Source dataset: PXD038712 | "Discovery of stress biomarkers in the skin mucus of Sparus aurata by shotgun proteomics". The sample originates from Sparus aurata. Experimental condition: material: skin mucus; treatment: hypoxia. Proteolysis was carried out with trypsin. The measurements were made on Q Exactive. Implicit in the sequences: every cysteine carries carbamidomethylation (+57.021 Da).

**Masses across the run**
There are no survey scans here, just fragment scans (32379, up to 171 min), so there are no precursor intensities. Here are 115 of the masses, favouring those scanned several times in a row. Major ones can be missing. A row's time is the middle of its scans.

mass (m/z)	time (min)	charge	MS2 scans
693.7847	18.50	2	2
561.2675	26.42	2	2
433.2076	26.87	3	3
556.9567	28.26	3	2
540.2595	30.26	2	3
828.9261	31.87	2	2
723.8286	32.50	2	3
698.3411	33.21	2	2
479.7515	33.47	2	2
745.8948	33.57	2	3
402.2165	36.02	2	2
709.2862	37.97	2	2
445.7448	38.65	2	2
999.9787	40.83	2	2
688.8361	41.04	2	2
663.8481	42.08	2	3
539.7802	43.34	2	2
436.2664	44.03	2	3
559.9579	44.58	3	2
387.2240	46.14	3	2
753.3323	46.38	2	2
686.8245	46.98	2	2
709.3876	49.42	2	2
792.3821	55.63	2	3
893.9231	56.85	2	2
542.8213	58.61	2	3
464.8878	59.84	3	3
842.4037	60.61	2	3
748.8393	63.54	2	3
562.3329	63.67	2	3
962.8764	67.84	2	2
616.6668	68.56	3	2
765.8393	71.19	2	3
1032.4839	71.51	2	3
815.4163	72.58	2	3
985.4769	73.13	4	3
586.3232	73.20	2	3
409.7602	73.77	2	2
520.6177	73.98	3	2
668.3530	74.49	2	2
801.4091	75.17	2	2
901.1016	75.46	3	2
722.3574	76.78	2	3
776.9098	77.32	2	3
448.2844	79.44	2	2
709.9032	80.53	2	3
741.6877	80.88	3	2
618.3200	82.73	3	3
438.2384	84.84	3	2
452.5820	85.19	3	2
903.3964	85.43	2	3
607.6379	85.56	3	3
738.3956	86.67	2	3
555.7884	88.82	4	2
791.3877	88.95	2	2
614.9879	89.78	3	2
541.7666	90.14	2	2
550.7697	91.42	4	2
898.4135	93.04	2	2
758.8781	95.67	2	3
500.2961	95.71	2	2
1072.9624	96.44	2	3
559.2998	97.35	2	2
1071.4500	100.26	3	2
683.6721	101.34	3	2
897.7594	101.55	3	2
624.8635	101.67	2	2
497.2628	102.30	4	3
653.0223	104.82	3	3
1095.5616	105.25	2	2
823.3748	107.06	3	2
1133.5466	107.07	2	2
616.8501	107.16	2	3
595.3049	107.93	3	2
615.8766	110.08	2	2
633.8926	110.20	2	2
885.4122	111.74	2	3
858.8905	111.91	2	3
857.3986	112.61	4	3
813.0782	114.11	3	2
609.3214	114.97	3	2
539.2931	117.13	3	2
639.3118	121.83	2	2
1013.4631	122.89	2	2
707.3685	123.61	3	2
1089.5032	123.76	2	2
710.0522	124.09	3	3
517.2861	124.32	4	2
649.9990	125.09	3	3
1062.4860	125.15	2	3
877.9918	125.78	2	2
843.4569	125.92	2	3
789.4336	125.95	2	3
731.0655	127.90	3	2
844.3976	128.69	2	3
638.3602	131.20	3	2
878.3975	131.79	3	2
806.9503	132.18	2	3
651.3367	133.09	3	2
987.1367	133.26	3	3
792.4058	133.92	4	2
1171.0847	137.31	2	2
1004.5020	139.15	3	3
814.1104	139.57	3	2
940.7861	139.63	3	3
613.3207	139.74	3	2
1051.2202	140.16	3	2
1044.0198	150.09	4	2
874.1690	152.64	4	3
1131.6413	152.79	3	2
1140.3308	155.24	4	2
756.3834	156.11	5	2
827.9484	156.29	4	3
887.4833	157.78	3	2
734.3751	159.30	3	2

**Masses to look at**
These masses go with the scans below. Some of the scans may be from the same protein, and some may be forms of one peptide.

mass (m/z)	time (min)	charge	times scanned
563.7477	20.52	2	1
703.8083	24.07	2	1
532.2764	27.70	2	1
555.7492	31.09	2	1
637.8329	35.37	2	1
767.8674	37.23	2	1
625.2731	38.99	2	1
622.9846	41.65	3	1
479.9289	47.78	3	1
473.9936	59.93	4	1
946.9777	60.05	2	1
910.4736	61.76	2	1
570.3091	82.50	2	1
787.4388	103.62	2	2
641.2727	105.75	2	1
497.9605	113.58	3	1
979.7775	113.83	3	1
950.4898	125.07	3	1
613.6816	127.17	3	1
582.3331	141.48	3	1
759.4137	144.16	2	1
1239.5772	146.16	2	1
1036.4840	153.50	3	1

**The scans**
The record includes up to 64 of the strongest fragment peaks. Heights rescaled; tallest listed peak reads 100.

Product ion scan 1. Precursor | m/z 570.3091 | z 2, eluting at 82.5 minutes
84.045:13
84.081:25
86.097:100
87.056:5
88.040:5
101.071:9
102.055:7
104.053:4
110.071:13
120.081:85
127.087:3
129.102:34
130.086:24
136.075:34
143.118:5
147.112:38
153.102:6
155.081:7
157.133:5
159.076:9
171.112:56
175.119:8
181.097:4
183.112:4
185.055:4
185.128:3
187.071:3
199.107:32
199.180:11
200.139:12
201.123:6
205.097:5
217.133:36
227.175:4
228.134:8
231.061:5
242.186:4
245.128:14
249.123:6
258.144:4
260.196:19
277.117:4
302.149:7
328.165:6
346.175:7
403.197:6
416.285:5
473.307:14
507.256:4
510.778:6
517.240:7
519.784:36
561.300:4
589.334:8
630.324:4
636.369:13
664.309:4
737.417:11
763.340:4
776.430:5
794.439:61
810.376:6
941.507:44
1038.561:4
Assigned peaks:
84.081  immonium K-17
86.097  immonium L/I
120.081  immonium F
129.102  y1-18
130.086  y1-17
136.075  immonium Y
147.112  y1
159.076  int. GT
171.112  a2
181.097  b2-18
199.107  b2
205.097  int. FG
217.133  int. PF-28
242.186  y2-18
245.128  int. PF
260.196  y2
302.149  int. PFG
328.165  b3-18
346.175  b3
403.197  b4
416.285  y4
473.307  y5
510.778  y10-18^2
519.784  y10^2
561.300  prec-18^2
636.369  y6
737.417  y7
763.340  b8-18
776.430  y8-18
794.439  y8
941.507  y9
1038.561  y10
Sequence: TPFGTYGGVLK
ID confidence: high
Not ruled out: n/a
Source protein: Acetyl-CoA acyltransferase 2 (ACAA2, A0A671TJ96)

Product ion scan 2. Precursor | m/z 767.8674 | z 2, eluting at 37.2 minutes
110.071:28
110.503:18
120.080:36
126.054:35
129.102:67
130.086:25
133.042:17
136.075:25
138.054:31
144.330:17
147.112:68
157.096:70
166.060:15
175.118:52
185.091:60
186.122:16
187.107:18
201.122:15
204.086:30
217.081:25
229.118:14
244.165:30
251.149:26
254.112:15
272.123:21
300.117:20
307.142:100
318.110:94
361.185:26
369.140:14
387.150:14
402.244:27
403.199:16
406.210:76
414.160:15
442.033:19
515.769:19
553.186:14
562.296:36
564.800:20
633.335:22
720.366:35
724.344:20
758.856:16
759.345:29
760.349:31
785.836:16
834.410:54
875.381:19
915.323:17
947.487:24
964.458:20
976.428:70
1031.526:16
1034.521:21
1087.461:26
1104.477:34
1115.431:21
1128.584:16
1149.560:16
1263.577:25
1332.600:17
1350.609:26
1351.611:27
Assigned peaks:
129.102  y1-18
130.086  y1-17
133.042  immonium C(cam)
147.112  y1
157.096  a2
185.091  b2
201.122  int. SL
254.112  b3-18
272.123  b3
300.117  int. PSD
307.142  y2
369.140  b4-18
387.150  b4
406.210  y3
414.160  int. PSDN
562.296  y5
633.335  y6
720.366  y7
724.344  y14^2
758.856  prec-18^2
759.345  prec-17^2
834.410  y8
947.487  y9
1034.521  y10
1332.600  y13-18
1350.609  y13
1351.611  y13 M+1
Sequence: SPSDNSLNSAGVVCK
ID confidence: fairly high
Not ruled out: n/a
Source protein: Trafficking protein particle complex subunit 10 (TRAPPC10, A0A671W1E5)

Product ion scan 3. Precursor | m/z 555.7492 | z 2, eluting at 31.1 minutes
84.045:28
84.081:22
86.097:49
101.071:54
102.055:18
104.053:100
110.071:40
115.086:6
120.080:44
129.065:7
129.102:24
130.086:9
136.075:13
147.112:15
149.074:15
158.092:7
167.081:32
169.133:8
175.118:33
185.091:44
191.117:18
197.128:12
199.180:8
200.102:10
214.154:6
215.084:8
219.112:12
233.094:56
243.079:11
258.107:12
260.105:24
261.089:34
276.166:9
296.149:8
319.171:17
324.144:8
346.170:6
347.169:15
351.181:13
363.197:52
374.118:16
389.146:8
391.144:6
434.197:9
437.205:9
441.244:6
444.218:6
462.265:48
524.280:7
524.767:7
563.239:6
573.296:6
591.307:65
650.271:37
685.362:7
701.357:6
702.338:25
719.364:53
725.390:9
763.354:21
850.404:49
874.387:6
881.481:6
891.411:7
Assigned peaks:
84.045  immonium E-18
101.071  immonium Q
102.055  a1
104.053  immonium M
158.092  y1-17
175.118  y1
233.094  a2
243.079  b2-18
258.107  int. QE
260.105  int. MQ
261.089  b2
276.166  y2
346.170  y3-17
351.181  y6-18^2
363.197  y3
374.118  b3-18
389.146  int. MQE
391.144  int. MMQ
462.265  y4
573.296  y5-18
591.307  y5
701.357  y6-18
702.338  y6-17
719.364  y6
850.404  y7
Sequence: EMMQEVSTR
ID confidence: high
Not ruled out: n/a
Source protein: Interferon-induced protein 44-like (LOC115591089, A0A671V4W5)

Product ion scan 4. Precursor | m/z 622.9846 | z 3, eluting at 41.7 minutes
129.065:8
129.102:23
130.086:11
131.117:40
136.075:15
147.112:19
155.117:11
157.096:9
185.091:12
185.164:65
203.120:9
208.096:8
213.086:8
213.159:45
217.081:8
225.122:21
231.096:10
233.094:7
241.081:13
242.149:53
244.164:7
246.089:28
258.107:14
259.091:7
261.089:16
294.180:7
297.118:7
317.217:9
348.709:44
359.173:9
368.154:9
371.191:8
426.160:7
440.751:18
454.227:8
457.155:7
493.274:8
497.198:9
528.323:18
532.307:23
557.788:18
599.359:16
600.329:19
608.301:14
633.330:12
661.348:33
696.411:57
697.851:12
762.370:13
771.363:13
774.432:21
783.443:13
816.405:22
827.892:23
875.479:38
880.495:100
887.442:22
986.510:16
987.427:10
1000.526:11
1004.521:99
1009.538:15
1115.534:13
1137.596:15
Assigned peaks:
129.102  y1-18
130.086  y1-17
147.112  y1
185.164  a2
213.159  b2
244.164  y2
258.107  int. EGA
348.709  y7^2
440.751  y9^2
528.323  y5
599.359  y6
633.330  y14^2
696.411  y7
697.851  y15^2
762.370  y16^2
783.443  y8
827.892  y17^2
880.495  y9
1009.538  y10
1137.596  y12
Sequence: VLMEEGAGAEPSPAGARPK
ID confidence: high
Not ruled out: n/a
Source protein: Sec1 family domain-containing protein 1 (SCFD1, A0A671V9B9)
Apparently also in the isolation window: MNLASEPQEVK (2+), giving b2 246.089, b3 359.173, y5 600.329, y7 816.405, y8 887.442, y9 1000.526

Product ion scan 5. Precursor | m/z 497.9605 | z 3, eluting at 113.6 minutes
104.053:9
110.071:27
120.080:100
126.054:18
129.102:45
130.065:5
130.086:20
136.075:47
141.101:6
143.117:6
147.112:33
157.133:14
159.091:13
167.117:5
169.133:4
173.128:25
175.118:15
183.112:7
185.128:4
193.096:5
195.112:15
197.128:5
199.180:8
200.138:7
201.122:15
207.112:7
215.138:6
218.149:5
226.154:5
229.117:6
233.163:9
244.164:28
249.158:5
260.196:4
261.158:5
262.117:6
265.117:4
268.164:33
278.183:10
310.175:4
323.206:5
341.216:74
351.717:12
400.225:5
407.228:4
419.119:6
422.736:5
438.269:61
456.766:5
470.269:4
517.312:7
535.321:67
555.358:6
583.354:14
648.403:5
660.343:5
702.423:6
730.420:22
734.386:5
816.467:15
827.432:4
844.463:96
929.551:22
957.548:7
Assigned peaks:
120.080  immonium F
129.102  y1-18
130.086  y1-17
147.112  y1
157.133  a2
167.117  b2-18
185.128  b2
195.112  int. PP
226.154  y2-18
233.163  int. LF-28
244.164  y2
261.158  int. LF
262.117  int. FN
268.164  y5^2
323.206  y3-18
341.216  y3
422.736  b7^2
438.269  y4
470.269  b4
535.321  y5
555.358  a5
583.354  b5
648.403  y6
702.423  a6
730.420  b6
816.467  a7
827.432  b7-17
844.463  b7
929.551  a8
957.548  b8
Sequence: ALRELFNIPPPPK
ID confidence: high
Not ruled out: n/a
Source protein: Proteoglycan 4-like (LOC115566136, A0A671XEP0)

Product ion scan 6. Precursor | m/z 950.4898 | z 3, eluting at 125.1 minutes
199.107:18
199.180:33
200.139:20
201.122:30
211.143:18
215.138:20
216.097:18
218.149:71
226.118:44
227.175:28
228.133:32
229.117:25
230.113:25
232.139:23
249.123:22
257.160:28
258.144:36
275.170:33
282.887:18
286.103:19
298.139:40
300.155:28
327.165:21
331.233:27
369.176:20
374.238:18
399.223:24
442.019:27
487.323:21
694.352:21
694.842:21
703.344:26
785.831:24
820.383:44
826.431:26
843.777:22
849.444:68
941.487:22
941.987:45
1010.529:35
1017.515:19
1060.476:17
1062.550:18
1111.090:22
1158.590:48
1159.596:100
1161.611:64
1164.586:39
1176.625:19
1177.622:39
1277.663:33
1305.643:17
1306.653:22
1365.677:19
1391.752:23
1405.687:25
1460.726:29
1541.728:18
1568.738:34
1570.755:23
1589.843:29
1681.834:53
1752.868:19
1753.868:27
Assigned peaks:
257.160  y2-18
258.144  y2-17
275.170  y2
286.103  b3-18
374.238  y3
487.323  y4
849.444  y22^3
1010.529  y17^2
1017.515  y8
1164.586  y9
1277.663  y10
1365.677  y24-18^2
Sequence: TSDPQTSIHNALVAHLFQNCQLVQK
ID confidence: fairly high
Not ruled out: n/a
Source protein: Protein phosphatase 6, regulatory subunit 2a (PPP6R2, A0A671Y9Z8)

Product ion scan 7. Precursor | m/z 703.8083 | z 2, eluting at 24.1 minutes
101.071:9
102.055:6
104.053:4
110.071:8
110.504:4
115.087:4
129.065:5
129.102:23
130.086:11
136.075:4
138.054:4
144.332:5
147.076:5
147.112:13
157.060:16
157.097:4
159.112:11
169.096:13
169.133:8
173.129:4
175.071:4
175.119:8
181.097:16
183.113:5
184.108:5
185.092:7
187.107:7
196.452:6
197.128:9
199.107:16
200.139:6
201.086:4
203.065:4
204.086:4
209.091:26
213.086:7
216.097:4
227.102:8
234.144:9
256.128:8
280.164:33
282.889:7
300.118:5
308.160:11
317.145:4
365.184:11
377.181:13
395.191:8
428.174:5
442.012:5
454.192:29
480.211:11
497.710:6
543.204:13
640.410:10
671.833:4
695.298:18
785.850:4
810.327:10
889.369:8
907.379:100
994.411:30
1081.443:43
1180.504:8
Assigned peaks:
101.071  immonium Q
102.055  a1
104.053  immonium M
129.102  y1-18
130.086  y1-17
147.076  int. SS-28
147.112  y1
157.060  int. SS-18
157.097  int. SP-28
159.112  int. VS-28
169.096  int. VS-18
169.133  int. PV-28
175.071  int. SS
185.092  int. SP
187.107  int. VS
197.128  int. PV
199.107  a2
203.065  int. DS
209.091  b2-18
213.086  int. PD
216.097  int. SQ
227.102  b2
234.144  y2
300.118  int. SPD
308.160  b3-18
365.184  y3
395.191  b4-18
428.174  int. PDSQ
454.192  y8^2
480.211  y4
497.710  y9^2
543.204  int. PDSQD
695.298  y6
810.327  y7
889.369  y8-18
907.379  y8
994.411  y9
1081.443  y10
1180.504  y11
Sequence: EPVSSPDSQDMSK
ID confidence: high
Not ruled out: n/a
Source protein: Activating signal cointegrator 1 (TRIP4, A0A671V6J8)

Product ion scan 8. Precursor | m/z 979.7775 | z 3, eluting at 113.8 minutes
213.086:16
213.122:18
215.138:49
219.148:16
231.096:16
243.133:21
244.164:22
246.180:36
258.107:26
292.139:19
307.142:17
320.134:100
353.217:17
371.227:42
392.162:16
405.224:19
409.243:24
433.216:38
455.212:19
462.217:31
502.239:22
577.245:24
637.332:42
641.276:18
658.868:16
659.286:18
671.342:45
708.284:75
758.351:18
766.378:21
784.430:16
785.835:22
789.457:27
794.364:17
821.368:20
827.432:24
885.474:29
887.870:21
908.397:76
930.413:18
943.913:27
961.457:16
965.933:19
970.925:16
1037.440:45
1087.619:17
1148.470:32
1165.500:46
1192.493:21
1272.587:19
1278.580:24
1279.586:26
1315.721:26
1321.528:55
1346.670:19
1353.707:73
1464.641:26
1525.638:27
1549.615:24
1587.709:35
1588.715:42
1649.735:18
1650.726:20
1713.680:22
Assigned peaks:
215.138  a2
243.133  b2
455.212  b4-18
462.217  y4
577.245  y5
641.276  b6-18
659.286  b6
708.284  y6
758.351  b7
821.368  y7
908.397  y8
1037.440  y9
1148.470  y10-17
1165.500  y10
1278.580  y11
1279.586  y11 M+1
1464.641  y13
1649.735  y15
1650.726  y15 M+1
Sequence: EIETGEVTEQTAGQDALQESIMDDAEK
ID confidence: high
Not ruled out: n/a
Source protein: Proteoglycan 4-like (LOC115566136, A0A671XEP0)

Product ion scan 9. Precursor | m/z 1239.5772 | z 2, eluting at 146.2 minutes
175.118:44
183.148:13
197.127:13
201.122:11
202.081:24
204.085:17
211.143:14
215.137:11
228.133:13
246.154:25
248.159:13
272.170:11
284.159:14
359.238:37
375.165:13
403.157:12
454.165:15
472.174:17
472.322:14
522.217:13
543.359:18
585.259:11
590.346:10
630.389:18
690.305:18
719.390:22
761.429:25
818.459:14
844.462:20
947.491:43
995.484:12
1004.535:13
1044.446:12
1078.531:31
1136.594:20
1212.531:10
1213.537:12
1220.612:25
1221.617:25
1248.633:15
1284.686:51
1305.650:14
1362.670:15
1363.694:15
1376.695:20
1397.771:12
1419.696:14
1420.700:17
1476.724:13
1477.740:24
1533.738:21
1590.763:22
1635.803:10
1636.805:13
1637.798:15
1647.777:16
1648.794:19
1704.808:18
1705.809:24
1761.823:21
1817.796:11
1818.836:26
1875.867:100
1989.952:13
Assigned peaks:
175.118  y1
201.122  int. SI
202.081  b2
228.133  int. IGG
246.154  y2
359.238  y3
403.157  b4
472.174  b5-18
472.322  y4
543.359  y5
585.259  b6-18
630.389  y6
761.429  y7
947.491  y9
1078.531  y10
1248.633  y12
1305.650  y13
1362.670  y14
1419.696  y15
1420.700  y15 M+1
1476.724  y16
1533.738  y17
1590.763  y18
1647.777  y19
1648.794  y19 M+1
1704.808  y20
1705.809  y20 M+1
1761.823  y21
1818.836  y22
1875.867  y23
Sequence: NSNSSIGGGGGGGGGGGGLMGEMSAILAR
ID confidence: high
Not ruled out: n/a
Source protein: Vasodilator-stimulated phosphoprotein (vaspb, A0A671V2Q8)

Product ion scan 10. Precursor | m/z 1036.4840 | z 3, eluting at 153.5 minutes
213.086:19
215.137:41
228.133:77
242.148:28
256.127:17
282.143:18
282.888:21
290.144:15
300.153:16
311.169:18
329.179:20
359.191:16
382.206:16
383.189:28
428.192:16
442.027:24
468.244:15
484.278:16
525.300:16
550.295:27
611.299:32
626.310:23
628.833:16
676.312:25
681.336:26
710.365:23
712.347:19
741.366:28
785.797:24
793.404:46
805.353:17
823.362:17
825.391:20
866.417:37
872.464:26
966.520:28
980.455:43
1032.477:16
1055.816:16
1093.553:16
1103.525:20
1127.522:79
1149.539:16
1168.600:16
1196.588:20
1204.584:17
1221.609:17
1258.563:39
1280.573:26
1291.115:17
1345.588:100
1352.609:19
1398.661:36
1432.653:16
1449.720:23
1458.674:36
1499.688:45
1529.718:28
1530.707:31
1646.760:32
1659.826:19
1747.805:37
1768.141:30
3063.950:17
Assigned peaks:
282.143  int. EAV-18
290.144  y2
300.153  int. EAV
311.169  int. QSL-18
329.179  int. QSL
359.191  int. GTVT
428.192  b5-18
550.295  y4
676.312  b7-18
681.336  y5
805.353  b8-18
823.362  b8
866.417  y7
980.455  y8
1127.522  y9
1258.563  y10
1280.573  b12
1345.588  y11
1458.674  y12
1529.718  y13
Sequence: GMGTVTFEQSLEAVQAISMFNGQMLFDR
ID confidence: fairly high
Not ruled out: n/a
Source protein: Myelin expression factor 2 (MYEF2, A0A671XXY5)

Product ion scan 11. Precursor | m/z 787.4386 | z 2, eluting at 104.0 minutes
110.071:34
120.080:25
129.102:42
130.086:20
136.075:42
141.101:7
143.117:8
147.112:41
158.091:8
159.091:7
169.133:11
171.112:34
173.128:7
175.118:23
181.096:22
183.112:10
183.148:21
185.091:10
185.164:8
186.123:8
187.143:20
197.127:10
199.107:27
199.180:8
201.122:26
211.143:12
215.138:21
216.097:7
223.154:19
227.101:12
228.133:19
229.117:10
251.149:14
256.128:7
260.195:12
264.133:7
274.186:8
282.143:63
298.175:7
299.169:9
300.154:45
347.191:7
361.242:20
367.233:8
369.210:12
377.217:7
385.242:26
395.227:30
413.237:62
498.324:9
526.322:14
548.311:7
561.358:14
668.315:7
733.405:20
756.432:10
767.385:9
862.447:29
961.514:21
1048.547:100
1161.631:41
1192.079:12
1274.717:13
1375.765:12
Assigned peaks:
129.102  y1-18
130.086  y1-17
147.112  y1
171.112  a2
173.128  int. IS-28
181.096  b2-18
183.112  int. IS-18
187.143  int. TL-28
197.127  int. TL-18
199.107  b2
201.122  int. IS
215.138  int. TL
229.117  int. VE
260.195  y2
282.143  b3-18
300.154  b3
361.242  y3
385.242  a4
395.227  b4-18
413.237  b4
498.324  a5
526.322  b5
561.358  y5
733.405  y7
862.447  y8
961.514  y9
1048.547  y10
1161.631  y11
1274.717  y12
1375.765  y13
Sequence: PTTLISVEGDTVTLK
ID confidence: high
Not ruled out: n/a
Source protein: Cellular retinoic acid-binding protein 1 (H-FABP, M9P0N9)

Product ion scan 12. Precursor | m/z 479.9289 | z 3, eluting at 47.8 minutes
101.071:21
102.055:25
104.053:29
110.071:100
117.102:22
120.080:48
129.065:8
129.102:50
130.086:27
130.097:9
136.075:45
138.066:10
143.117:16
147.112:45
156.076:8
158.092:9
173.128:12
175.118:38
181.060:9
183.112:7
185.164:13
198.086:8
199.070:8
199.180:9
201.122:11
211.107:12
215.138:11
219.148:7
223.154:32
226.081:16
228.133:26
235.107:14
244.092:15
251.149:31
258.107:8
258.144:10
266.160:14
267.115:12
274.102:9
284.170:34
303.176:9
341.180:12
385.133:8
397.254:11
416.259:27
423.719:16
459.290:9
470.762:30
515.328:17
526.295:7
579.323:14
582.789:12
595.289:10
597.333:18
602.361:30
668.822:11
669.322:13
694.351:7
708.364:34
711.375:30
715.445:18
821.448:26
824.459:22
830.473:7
Assigned peaks:
101.071  immonium Q
102.055  immonium E
110.071  immonium H
129.102  y1-18
130.086  y1-17
147.112  y1
211.107  b2-17
228.133  b2
258.144  int. SGI
266.160  y2-18
274.102  int. ESG
284.170  y2
397.254  y3
526.295  y4
579.323  y5-18
597.333  y5
694.351  y6-17
711.375  y6
824.459  y7
Sequence: VQESGILNAEIHK
ID confidence: high
Not ruled out: n/a
Source protein: Proteoglycan 4-like (LOC115566136, A0A671XEP0)

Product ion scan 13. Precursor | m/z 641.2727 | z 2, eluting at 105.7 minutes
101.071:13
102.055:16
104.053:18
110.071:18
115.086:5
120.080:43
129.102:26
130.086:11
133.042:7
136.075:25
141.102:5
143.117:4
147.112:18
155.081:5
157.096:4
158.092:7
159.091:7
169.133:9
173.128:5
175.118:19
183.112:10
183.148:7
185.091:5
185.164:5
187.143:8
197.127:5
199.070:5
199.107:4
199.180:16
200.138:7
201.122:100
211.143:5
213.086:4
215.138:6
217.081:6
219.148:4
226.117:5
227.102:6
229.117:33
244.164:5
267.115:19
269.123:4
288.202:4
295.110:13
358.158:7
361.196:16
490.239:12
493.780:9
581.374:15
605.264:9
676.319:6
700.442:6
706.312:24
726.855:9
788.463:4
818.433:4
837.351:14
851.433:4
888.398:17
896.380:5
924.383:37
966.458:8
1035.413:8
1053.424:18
Assigned peaks:
102.055  immonium E
104.053  immonium M
158.092  y1-17
159.091  immonium W
175.118  y1
199.070  int. ES-18
201.122  a2
217.081  int. ES
229.117  b2
358.158  b3
361.196  y2
490.239  y3
605.264  y4
706.312  y5
837.351  y6
924.383  y7
1035.413  y8-18
1053.424  y8
Sequence: DLESMTDEWR
ID confidence: high
Not ruled out: n/a
Source protein: Myotubularin-related protein 9 (MTMR9, A0A671VPJ0)

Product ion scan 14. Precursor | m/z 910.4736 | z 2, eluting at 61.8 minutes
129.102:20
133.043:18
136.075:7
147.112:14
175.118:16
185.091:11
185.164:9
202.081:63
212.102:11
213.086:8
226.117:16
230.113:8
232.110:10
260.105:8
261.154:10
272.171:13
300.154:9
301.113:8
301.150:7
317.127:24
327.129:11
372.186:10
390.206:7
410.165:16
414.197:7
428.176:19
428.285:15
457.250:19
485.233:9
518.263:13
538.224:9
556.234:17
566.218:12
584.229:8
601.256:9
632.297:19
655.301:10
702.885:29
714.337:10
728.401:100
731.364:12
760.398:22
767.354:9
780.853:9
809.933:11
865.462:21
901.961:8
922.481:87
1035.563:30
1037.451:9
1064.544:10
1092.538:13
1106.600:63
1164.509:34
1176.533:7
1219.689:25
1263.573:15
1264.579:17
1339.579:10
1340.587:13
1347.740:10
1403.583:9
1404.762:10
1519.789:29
Assigned peaks:
175.118  y1
202.081  b2
301.113  int. N(deam)GGA
301.150  b3
390.206  y4
518.263  y6
584.229  b7-17
601.256  b7
702.885  y16^2
714.337  b8
728.401  y8
760.398  y17^2
809.933  y18^2
865.462  y9
901.961  prec-17^2
922.481  y10
1035.563  y11
1064.544  a12
1092.538  b12
1106.600  y12
1219.689  y13
1347.740  y15
1404.762  y16
1519.789  y17
Sequence: SNVN(deam)GGAIAIGHPLGASGAR
ID confidence: high
Not ruled out: n/a
Source protein: Acetyl-CoA acyltransferase 2 (ACAA2, A0A671TJ96)

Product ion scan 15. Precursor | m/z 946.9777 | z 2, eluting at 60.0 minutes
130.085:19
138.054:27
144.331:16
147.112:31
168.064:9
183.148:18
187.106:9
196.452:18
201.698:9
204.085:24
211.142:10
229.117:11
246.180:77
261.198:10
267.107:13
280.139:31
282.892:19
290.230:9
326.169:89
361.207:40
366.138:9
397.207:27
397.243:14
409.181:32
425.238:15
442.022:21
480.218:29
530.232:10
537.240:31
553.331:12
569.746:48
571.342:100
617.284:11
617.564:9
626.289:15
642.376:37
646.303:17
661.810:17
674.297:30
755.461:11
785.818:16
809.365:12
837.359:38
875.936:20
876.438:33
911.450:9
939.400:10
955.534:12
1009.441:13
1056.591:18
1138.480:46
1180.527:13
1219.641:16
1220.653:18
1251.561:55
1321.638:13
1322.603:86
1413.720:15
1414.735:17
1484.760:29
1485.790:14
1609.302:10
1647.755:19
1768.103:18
Assigned peaks:
130.085  y1-17
147.112  y1
183.148  int. PI-28
211.142  int. PI
229.117  int. ID
246.180  y2
267.107  int. HE
280.139  b3
326.169  int. PID
361.207  y3
397.207  int. APID
409.181  b4
425.238  int. PIDV
480.218  b5
537.240  b6
553.331  y5-18
569.746  b11^2
571.342  y5
617.284  b12-18^2
626.289  b12^2
642.376  y6
646.303  a7
661.810  b13^2
674.297  b7
755.461  y7
809.365  a8
837.359  b8
875.936  y16^2
876.438  y16^2 M+1
911.450  y17^2
955.534  y9
1009.441  b10
1056.591  y10
1138.480  b11
1219.641  y11
1220.653  y11 M+1
1251.561  b12
1322.603  b13
1413.720  y13
1414.735  y13 M+1
1484.760  y14
1647.755  b16
Sequence: AAHEAGHYTAEIAPIDVK
ID confidence: high
Not ruled out: n/a
Source protein: Acetyl-CoA acyltransferase 2 (ACAA2, A0A671TJ96)

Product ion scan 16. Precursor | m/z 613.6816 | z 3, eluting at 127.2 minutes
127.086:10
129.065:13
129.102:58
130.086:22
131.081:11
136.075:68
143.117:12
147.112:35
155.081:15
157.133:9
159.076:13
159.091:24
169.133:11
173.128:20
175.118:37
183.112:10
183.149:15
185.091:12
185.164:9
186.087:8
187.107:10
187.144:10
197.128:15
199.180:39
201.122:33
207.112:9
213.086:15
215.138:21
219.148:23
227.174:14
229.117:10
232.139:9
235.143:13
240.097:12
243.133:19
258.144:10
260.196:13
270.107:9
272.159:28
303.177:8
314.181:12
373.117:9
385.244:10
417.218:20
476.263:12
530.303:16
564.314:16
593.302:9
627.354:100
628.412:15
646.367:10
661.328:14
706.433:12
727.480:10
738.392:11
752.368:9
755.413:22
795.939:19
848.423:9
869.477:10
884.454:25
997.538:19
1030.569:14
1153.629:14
Assigned peaks:
131.081  a2
159.076  b2
175.118  y1
258.144  int. TVG
272.159  b3
314.181  y6^2
385.244  b4
417.218  y4
530.303  y5
627.354  y6
738.392  y7-17
755.413  y7
884.454  y8
997.538  y9
1153.629  y11
Sequence: SAILTTVGVLEQPLGNAR
ID confidence: high
Not ruled out: n/a
Source protein: Protein phosphatase 6, regulatory subunit 2a (PPP6R2, A0A671Y9Z8)

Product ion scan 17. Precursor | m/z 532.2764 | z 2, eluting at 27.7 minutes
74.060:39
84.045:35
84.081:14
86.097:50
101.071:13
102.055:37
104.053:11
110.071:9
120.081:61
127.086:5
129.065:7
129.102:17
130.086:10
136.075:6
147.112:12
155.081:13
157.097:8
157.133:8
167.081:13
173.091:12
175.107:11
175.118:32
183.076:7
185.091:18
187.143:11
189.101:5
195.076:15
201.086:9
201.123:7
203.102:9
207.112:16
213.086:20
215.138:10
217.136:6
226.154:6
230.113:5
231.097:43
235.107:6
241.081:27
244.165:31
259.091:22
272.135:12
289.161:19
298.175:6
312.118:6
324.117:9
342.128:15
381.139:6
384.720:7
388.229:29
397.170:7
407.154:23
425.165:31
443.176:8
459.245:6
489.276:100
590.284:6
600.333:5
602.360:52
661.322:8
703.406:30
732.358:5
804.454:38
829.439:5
Assigned peaks:
74.060  immonium T
84.045  immonium E-18
86.097  immonium L/I
102.055  a1
175.107  int. TT-28
175.118  y1
185.091  int. TT-18
187.143  int. TL-28
201.123  int. TV
203.102  int. TT
215.138  int. TL
231.097  a2
241.081  b2-18
259.091  b2
272.135  y2-17
289.161  y2
342.128  b3-18
388.229  y3
443.176  b4-18
489.276  y4
602.360  y5
703.406  y6
804.454  y7
Sequence: EETTLTVNR via the M+1 peak
ID confidence: fairly high
Not ruled out: n/a
Apparently also in the isolation window: EAEAAMFHR (2+), giving b2 201.086, y3 459.245, y4 590.284, y5 661.322, y6 732.358

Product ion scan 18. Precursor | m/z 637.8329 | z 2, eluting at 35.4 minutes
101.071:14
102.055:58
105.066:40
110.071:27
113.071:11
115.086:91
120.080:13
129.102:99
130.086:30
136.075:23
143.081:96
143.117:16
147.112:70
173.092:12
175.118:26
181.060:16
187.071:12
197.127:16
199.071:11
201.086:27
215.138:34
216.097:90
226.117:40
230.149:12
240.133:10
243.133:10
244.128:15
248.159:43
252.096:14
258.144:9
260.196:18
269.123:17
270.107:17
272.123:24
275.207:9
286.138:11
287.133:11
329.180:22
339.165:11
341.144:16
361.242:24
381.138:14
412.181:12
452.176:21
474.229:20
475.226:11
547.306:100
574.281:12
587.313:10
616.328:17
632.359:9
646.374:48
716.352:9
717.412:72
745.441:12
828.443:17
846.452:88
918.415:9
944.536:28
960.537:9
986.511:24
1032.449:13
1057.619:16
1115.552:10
Assigned peaks: no ion series assigned
Sequence: no reliable match
Several fragments fit a peptide of similar m/z: SQLAQLEEVKK (2+), giving y1 147.112, b2 216.097, y2 275.207, b3 329.180, y5 632.359, y6 745.441, y8 944.536, y9 1057.619

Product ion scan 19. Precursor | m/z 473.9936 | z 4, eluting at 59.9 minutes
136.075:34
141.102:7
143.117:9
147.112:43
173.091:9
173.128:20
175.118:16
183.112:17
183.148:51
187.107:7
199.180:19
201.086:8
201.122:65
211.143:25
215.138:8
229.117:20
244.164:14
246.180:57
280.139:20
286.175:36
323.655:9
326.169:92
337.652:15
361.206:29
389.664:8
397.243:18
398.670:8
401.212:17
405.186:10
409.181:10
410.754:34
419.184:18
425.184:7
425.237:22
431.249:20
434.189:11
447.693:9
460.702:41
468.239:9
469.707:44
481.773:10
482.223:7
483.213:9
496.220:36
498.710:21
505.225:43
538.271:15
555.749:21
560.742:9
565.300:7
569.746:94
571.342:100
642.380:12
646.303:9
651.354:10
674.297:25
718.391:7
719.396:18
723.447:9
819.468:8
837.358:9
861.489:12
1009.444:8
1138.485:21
The same neutral mass as scan 15, at another charge and at about the same time. Shared peaks include scan 15's b10, b11, b11^2, y1, y2, y3, y5 and y6.
Assigned peaks:
136.075  immonium Y
147.112  y1
173.091  int. TA
183.148  int. PI-28
201.086  int. EA
201.122  int. ID-28
211.143  int. PI
229.117  int. ID
246.180  y2
280.139  b3
286.175  y5^2
326.169  int. PID
337.652  b7^2
361.206  y3
409.181  b4
419.184  b8^2
425.237  int. PIDV
460.702  b9-18^2
469.707  b9^2
496.220  b10-18^2
505.225  b10^2
560.742  b11-18^2
569.746  b11^2
571.342  y5
642.380  y6
646.303  a7
674.297  b7
837.358  b8
1009.444  b10
1138.485  b11
Sequence: AAHEAGHYTAEIAPIDVK
ID confidence: high
Not ruled out: n/a
Source protein: Acetyl-CoA acyltransferase 2 (ACAA2, A0A671TJ96)

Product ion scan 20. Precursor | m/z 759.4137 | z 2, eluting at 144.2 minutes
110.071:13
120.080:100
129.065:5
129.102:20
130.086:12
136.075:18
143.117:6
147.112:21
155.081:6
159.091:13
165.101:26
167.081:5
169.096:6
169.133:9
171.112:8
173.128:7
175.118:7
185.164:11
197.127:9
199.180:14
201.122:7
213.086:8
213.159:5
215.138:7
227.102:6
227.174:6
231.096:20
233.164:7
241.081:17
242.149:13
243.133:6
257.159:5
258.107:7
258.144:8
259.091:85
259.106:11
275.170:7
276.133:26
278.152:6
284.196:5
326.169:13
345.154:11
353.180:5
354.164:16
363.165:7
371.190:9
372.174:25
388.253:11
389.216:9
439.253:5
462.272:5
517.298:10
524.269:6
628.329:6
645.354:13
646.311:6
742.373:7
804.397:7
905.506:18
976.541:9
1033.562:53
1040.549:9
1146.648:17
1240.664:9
Assigned peaks:
120.080  immonium F
129.065  int. GA
129.102  y1-18
130.086  y1-17
143.117  int. IG-28
147.112  y1
171.112  int. IG
199.180  int. II-28
215.138  int. EI-28
227.174  int. II
231.096  a2
241.081  b2-18
242.149  int. IQ
243.133  int. EI
257.159  y2-18
258.107  int. QE
258.144  y2-17
259.091  b2
275.170  y2
276.133  int. GAF
284.196  int. IIG
353.180  int. IQE-18
354.164  b3-18
371.190  int. IQE
372.174  b3
388.253  y3
389.216  int. FIQ
517.298  y4
524.269  b5-18
628.329  y5-17
645.354  y5
742.373  b7-18
905.506  y7
976.541  y8
1033.562  y9
1146.648  y10
Sequence: EEIIGAFIQELQK
ID confidence: high
Not ruled out: n/a
Source protein: Vasodilator-stimulated phosphoprotein (vaspb, A0A671V2Q8)

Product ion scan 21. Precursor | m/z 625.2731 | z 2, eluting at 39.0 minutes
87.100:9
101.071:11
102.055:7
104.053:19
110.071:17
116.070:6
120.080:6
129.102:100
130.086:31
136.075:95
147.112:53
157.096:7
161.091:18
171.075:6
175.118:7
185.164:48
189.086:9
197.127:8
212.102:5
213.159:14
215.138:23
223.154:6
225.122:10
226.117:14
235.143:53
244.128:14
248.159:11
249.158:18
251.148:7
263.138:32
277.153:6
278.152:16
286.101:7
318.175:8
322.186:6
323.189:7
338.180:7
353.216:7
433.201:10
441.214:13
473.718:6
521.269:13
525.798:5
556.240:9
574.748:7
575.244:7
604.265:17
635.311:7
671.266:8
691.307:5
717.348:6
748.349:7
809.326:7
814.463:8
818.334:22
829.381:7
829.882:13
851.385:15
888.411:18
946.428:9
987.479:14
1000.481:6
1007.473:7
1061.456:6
Assigned peaks:
104.053  immonium M
120.080  immonium F
129.102  y1-18
130.086  y1-17
136.075  immonium Y
147.112  y1
161.091  a2
171.075  b2-18
189.086  b2
278.152  y2
286.101  b3-18
441.214  y3
473.718  y7^2
556.240  y4
574.748  y9^2
575.244  y9^2 M+1
671.266  y5
809.326  b7
818.334  y6
946.428  y7
1061.456  y8
Sequence: TSDKFDDYMK
ID confidence: high
Not ruled out: n/a
Source protein: Cellular retinoic acid-binding protein 1 (H-FABP, M9P0N9)

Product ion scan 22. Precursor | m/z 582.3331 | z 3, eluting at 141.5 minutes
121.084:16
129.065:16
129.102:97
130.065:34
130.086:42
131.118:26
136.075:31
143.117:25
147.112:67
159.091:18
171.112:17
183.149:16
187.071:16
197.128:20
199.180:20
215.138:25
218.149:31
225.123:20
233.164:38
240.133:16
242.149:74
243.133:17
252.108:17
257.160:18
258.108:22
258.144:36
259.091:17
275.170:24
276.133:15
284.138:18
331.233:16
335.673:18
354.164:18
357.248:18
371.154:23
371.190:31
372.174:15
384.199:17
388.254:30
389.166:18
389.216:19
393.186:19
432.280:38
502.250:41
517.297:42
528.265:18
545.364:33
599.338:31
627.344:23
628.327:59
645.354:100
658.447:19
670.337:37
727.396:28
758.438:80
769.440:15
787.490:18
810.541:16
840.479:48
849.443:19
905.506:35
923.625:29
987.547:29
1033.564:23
Relative to scan 20, this peptide measures about 227.16 Da heavier. Shared peaks include scan 20's y1, y2, y3, y4, y5, y7 and y9. Shifted by that mass: that scan's b3 to 599.338 (b5 here).
Assigned peaks:
129.102  y1-18
130.086  y1-17
147.112  y1
242.149  int. IGA
257.160  y2-18
258.144  y2-17
275.170  y2
276.133  int. GAF
354.164  int. EEI-18
371.190  int. IQE
372.174  int. EEI
388.254  y3
389.216  int. FIQ
517.297  y4
599.338  b5
627.344  y5-18
628.327  y5-17
645.354  y5
727.396  b13-17^2
758.438  y6
769.440  b7
840.479  b8
905.506  y7
987.547  b9
1033.564  y9
Sequence: VKEEIIGAFIQELQK
ID confidence: high
Not ruled out: n/a
Source protein: Vasodilator-stimulated phosphoprotein (vaspb, A0A671V2Q8)

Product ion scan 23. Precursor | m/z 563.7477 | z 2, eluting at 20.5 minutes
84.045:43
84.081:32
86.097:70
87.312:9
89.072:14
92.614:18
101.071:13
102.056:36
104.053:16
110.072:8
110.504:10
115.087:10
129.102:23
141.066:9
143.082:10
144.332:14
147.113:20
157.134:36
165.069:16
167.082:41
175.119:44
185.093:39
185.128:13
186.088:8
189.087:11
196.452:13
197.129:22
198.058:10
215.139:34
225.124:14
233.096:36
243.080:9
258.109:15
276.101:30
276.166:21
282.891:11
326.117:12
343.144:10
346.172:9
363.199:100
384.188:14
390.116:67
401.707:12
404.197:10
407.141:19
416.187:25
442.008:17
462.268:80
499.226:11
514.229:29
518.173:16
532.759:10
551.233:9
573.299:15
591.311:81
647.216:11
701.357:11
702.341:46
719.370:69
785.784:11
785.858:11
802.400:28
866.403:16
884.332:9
Relative to scan 3, the neutral mass is about 16.00 Da heavier. Shared peaks include scan 3's y1, y2, y3, y4, y5 and y6. Shifted by that mass: that scan's y7 to 866.403.
Assigned peaks:
84.045  immonium E-18
101.071  immonium Q
102.056  a1
104.053  immonium M
175.119  y1
189.087  int. ST
233.096  a2
243.080  b2-18
258.109  int. QE
276.101  int. M(ox)Q
276.166  y2
346.172  y3-17
363.199  y3
390.116  b3-18
407.141  int. MM(ox)Q
462.268  y4
499.226  y8^2
518.173  b4-18
573.299  y5-18
591.311  y5
647.216  b5-18
701.357  y6-18
702.341  y6-17
719.370  y6
866.403  y7
Sequence: EMM(ox)QEVSTR
ID confidence: high
Not ruled out: n/a
Source protein: Interferon-induced protein 44-like (LOC115591089, A0A671V4W5)

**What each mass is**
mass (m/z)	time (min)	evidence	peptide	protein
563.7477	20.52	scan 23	EMM(ox)QEVSTR	Interferon-induced protein 44-like (A0A671V4W5)
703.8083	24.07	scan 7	EPVSSPDSQDMSK	TRIP4
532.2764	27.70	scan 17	EETTLTVNR via the M+1 peak	-
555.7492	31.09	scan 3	EMMQEVSTR	Interferon-induced protein 44-like (A0A671V4W5)
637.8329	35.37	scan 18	no label	-
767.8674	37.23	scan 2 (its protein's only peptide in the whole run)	SPSDNSLNSAGVVCK	TRAPPC10 (rests on one peptide)
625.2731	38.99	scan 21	TSDKFDDYMK	H-FABP
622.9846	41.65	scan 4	VLMEEGAGAEPSPAGARPK	SCFD1
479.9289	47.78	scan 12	VQESGILNAEIHK	Proteoglycan 4-like (A0A671XEP0)
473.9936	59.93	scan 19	AAHEAGHYTAEIAPIDVK	ACAA2
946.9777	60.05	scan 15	AAHEAGHYTAEIAPIDVK	ACAA2
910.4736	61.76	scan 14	SNVN(deam)GGAIAIGHPLGASGAR	ACAA2
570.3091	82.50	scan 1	TPFGTYGGVLK	ACAA2
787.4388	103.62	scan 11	PTTLISVEGDTVTLK	H-FABP
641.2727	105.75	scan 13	DLESMTDEWR	MTMR9
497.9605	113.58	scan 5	ALRELFNIPPPPK	Proteoglycan 4-like (A0A671XEP0)
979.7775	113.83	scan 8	EIETGEVTEQTAGQDALQESIMDDAEK	Proteoglycan 4-like (A0A671XEP0)
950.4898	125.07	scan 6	TSDPQTSIHNALVAHLFQNCQLVQK	PPP6R2
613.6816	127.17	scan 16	SAILTTVGVLEQPLGNAR	PPP6R2
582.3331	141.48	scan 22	VKEEIIGAFIQELQK	vaspb
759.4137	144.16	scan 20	EEIIGAFIQELQK	vaspb
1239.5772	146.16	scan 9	NSNSSIGGGGGGGGGGGGLMGEMSAILAR	vaspb
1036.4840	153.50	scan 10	GMGTVTFEQSLEAVQAISMFNGQMLFDR	MYEF2

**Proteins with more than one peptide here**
- Scans 1, 14, 15 and 19: 3 peptides of Acetyl-CoA acyltransferase 2 (ACAA2, A0A671TJ96). These scans cover residues 18-28, 195-212 and 344-363 of its 402 residues.
- Scans 5, 8 and 12: 3 peptides of Proteoglycan 4-like (LOC115566136, A0A671XEP0). These scans cover residues 734-746, 834-846 and 1675-1701 of its 1717 residues.
- Scans 6 and 16: 2 peptides of Protein phosphatase 6, regulatory subunit 2a (PPP6R2, A0A671Y9Z8). These scans cover residues 326-343 and 436-460 of its 893 residues.
- Scans 9, 20 and 22: 3 peptides of Vasodilator-stimulated phosphoprotein (vaspb, A0A671V2Q8). These scans cover residues 285-313 and 409-423 of its 426 residues.
- Scans 11 and 21: 2 peptides of Cellular retinoic acid-binding protein 1 (H-FABP, M9P0N9). These scans cover residues 13-22 and 39-53 of its 133 residues.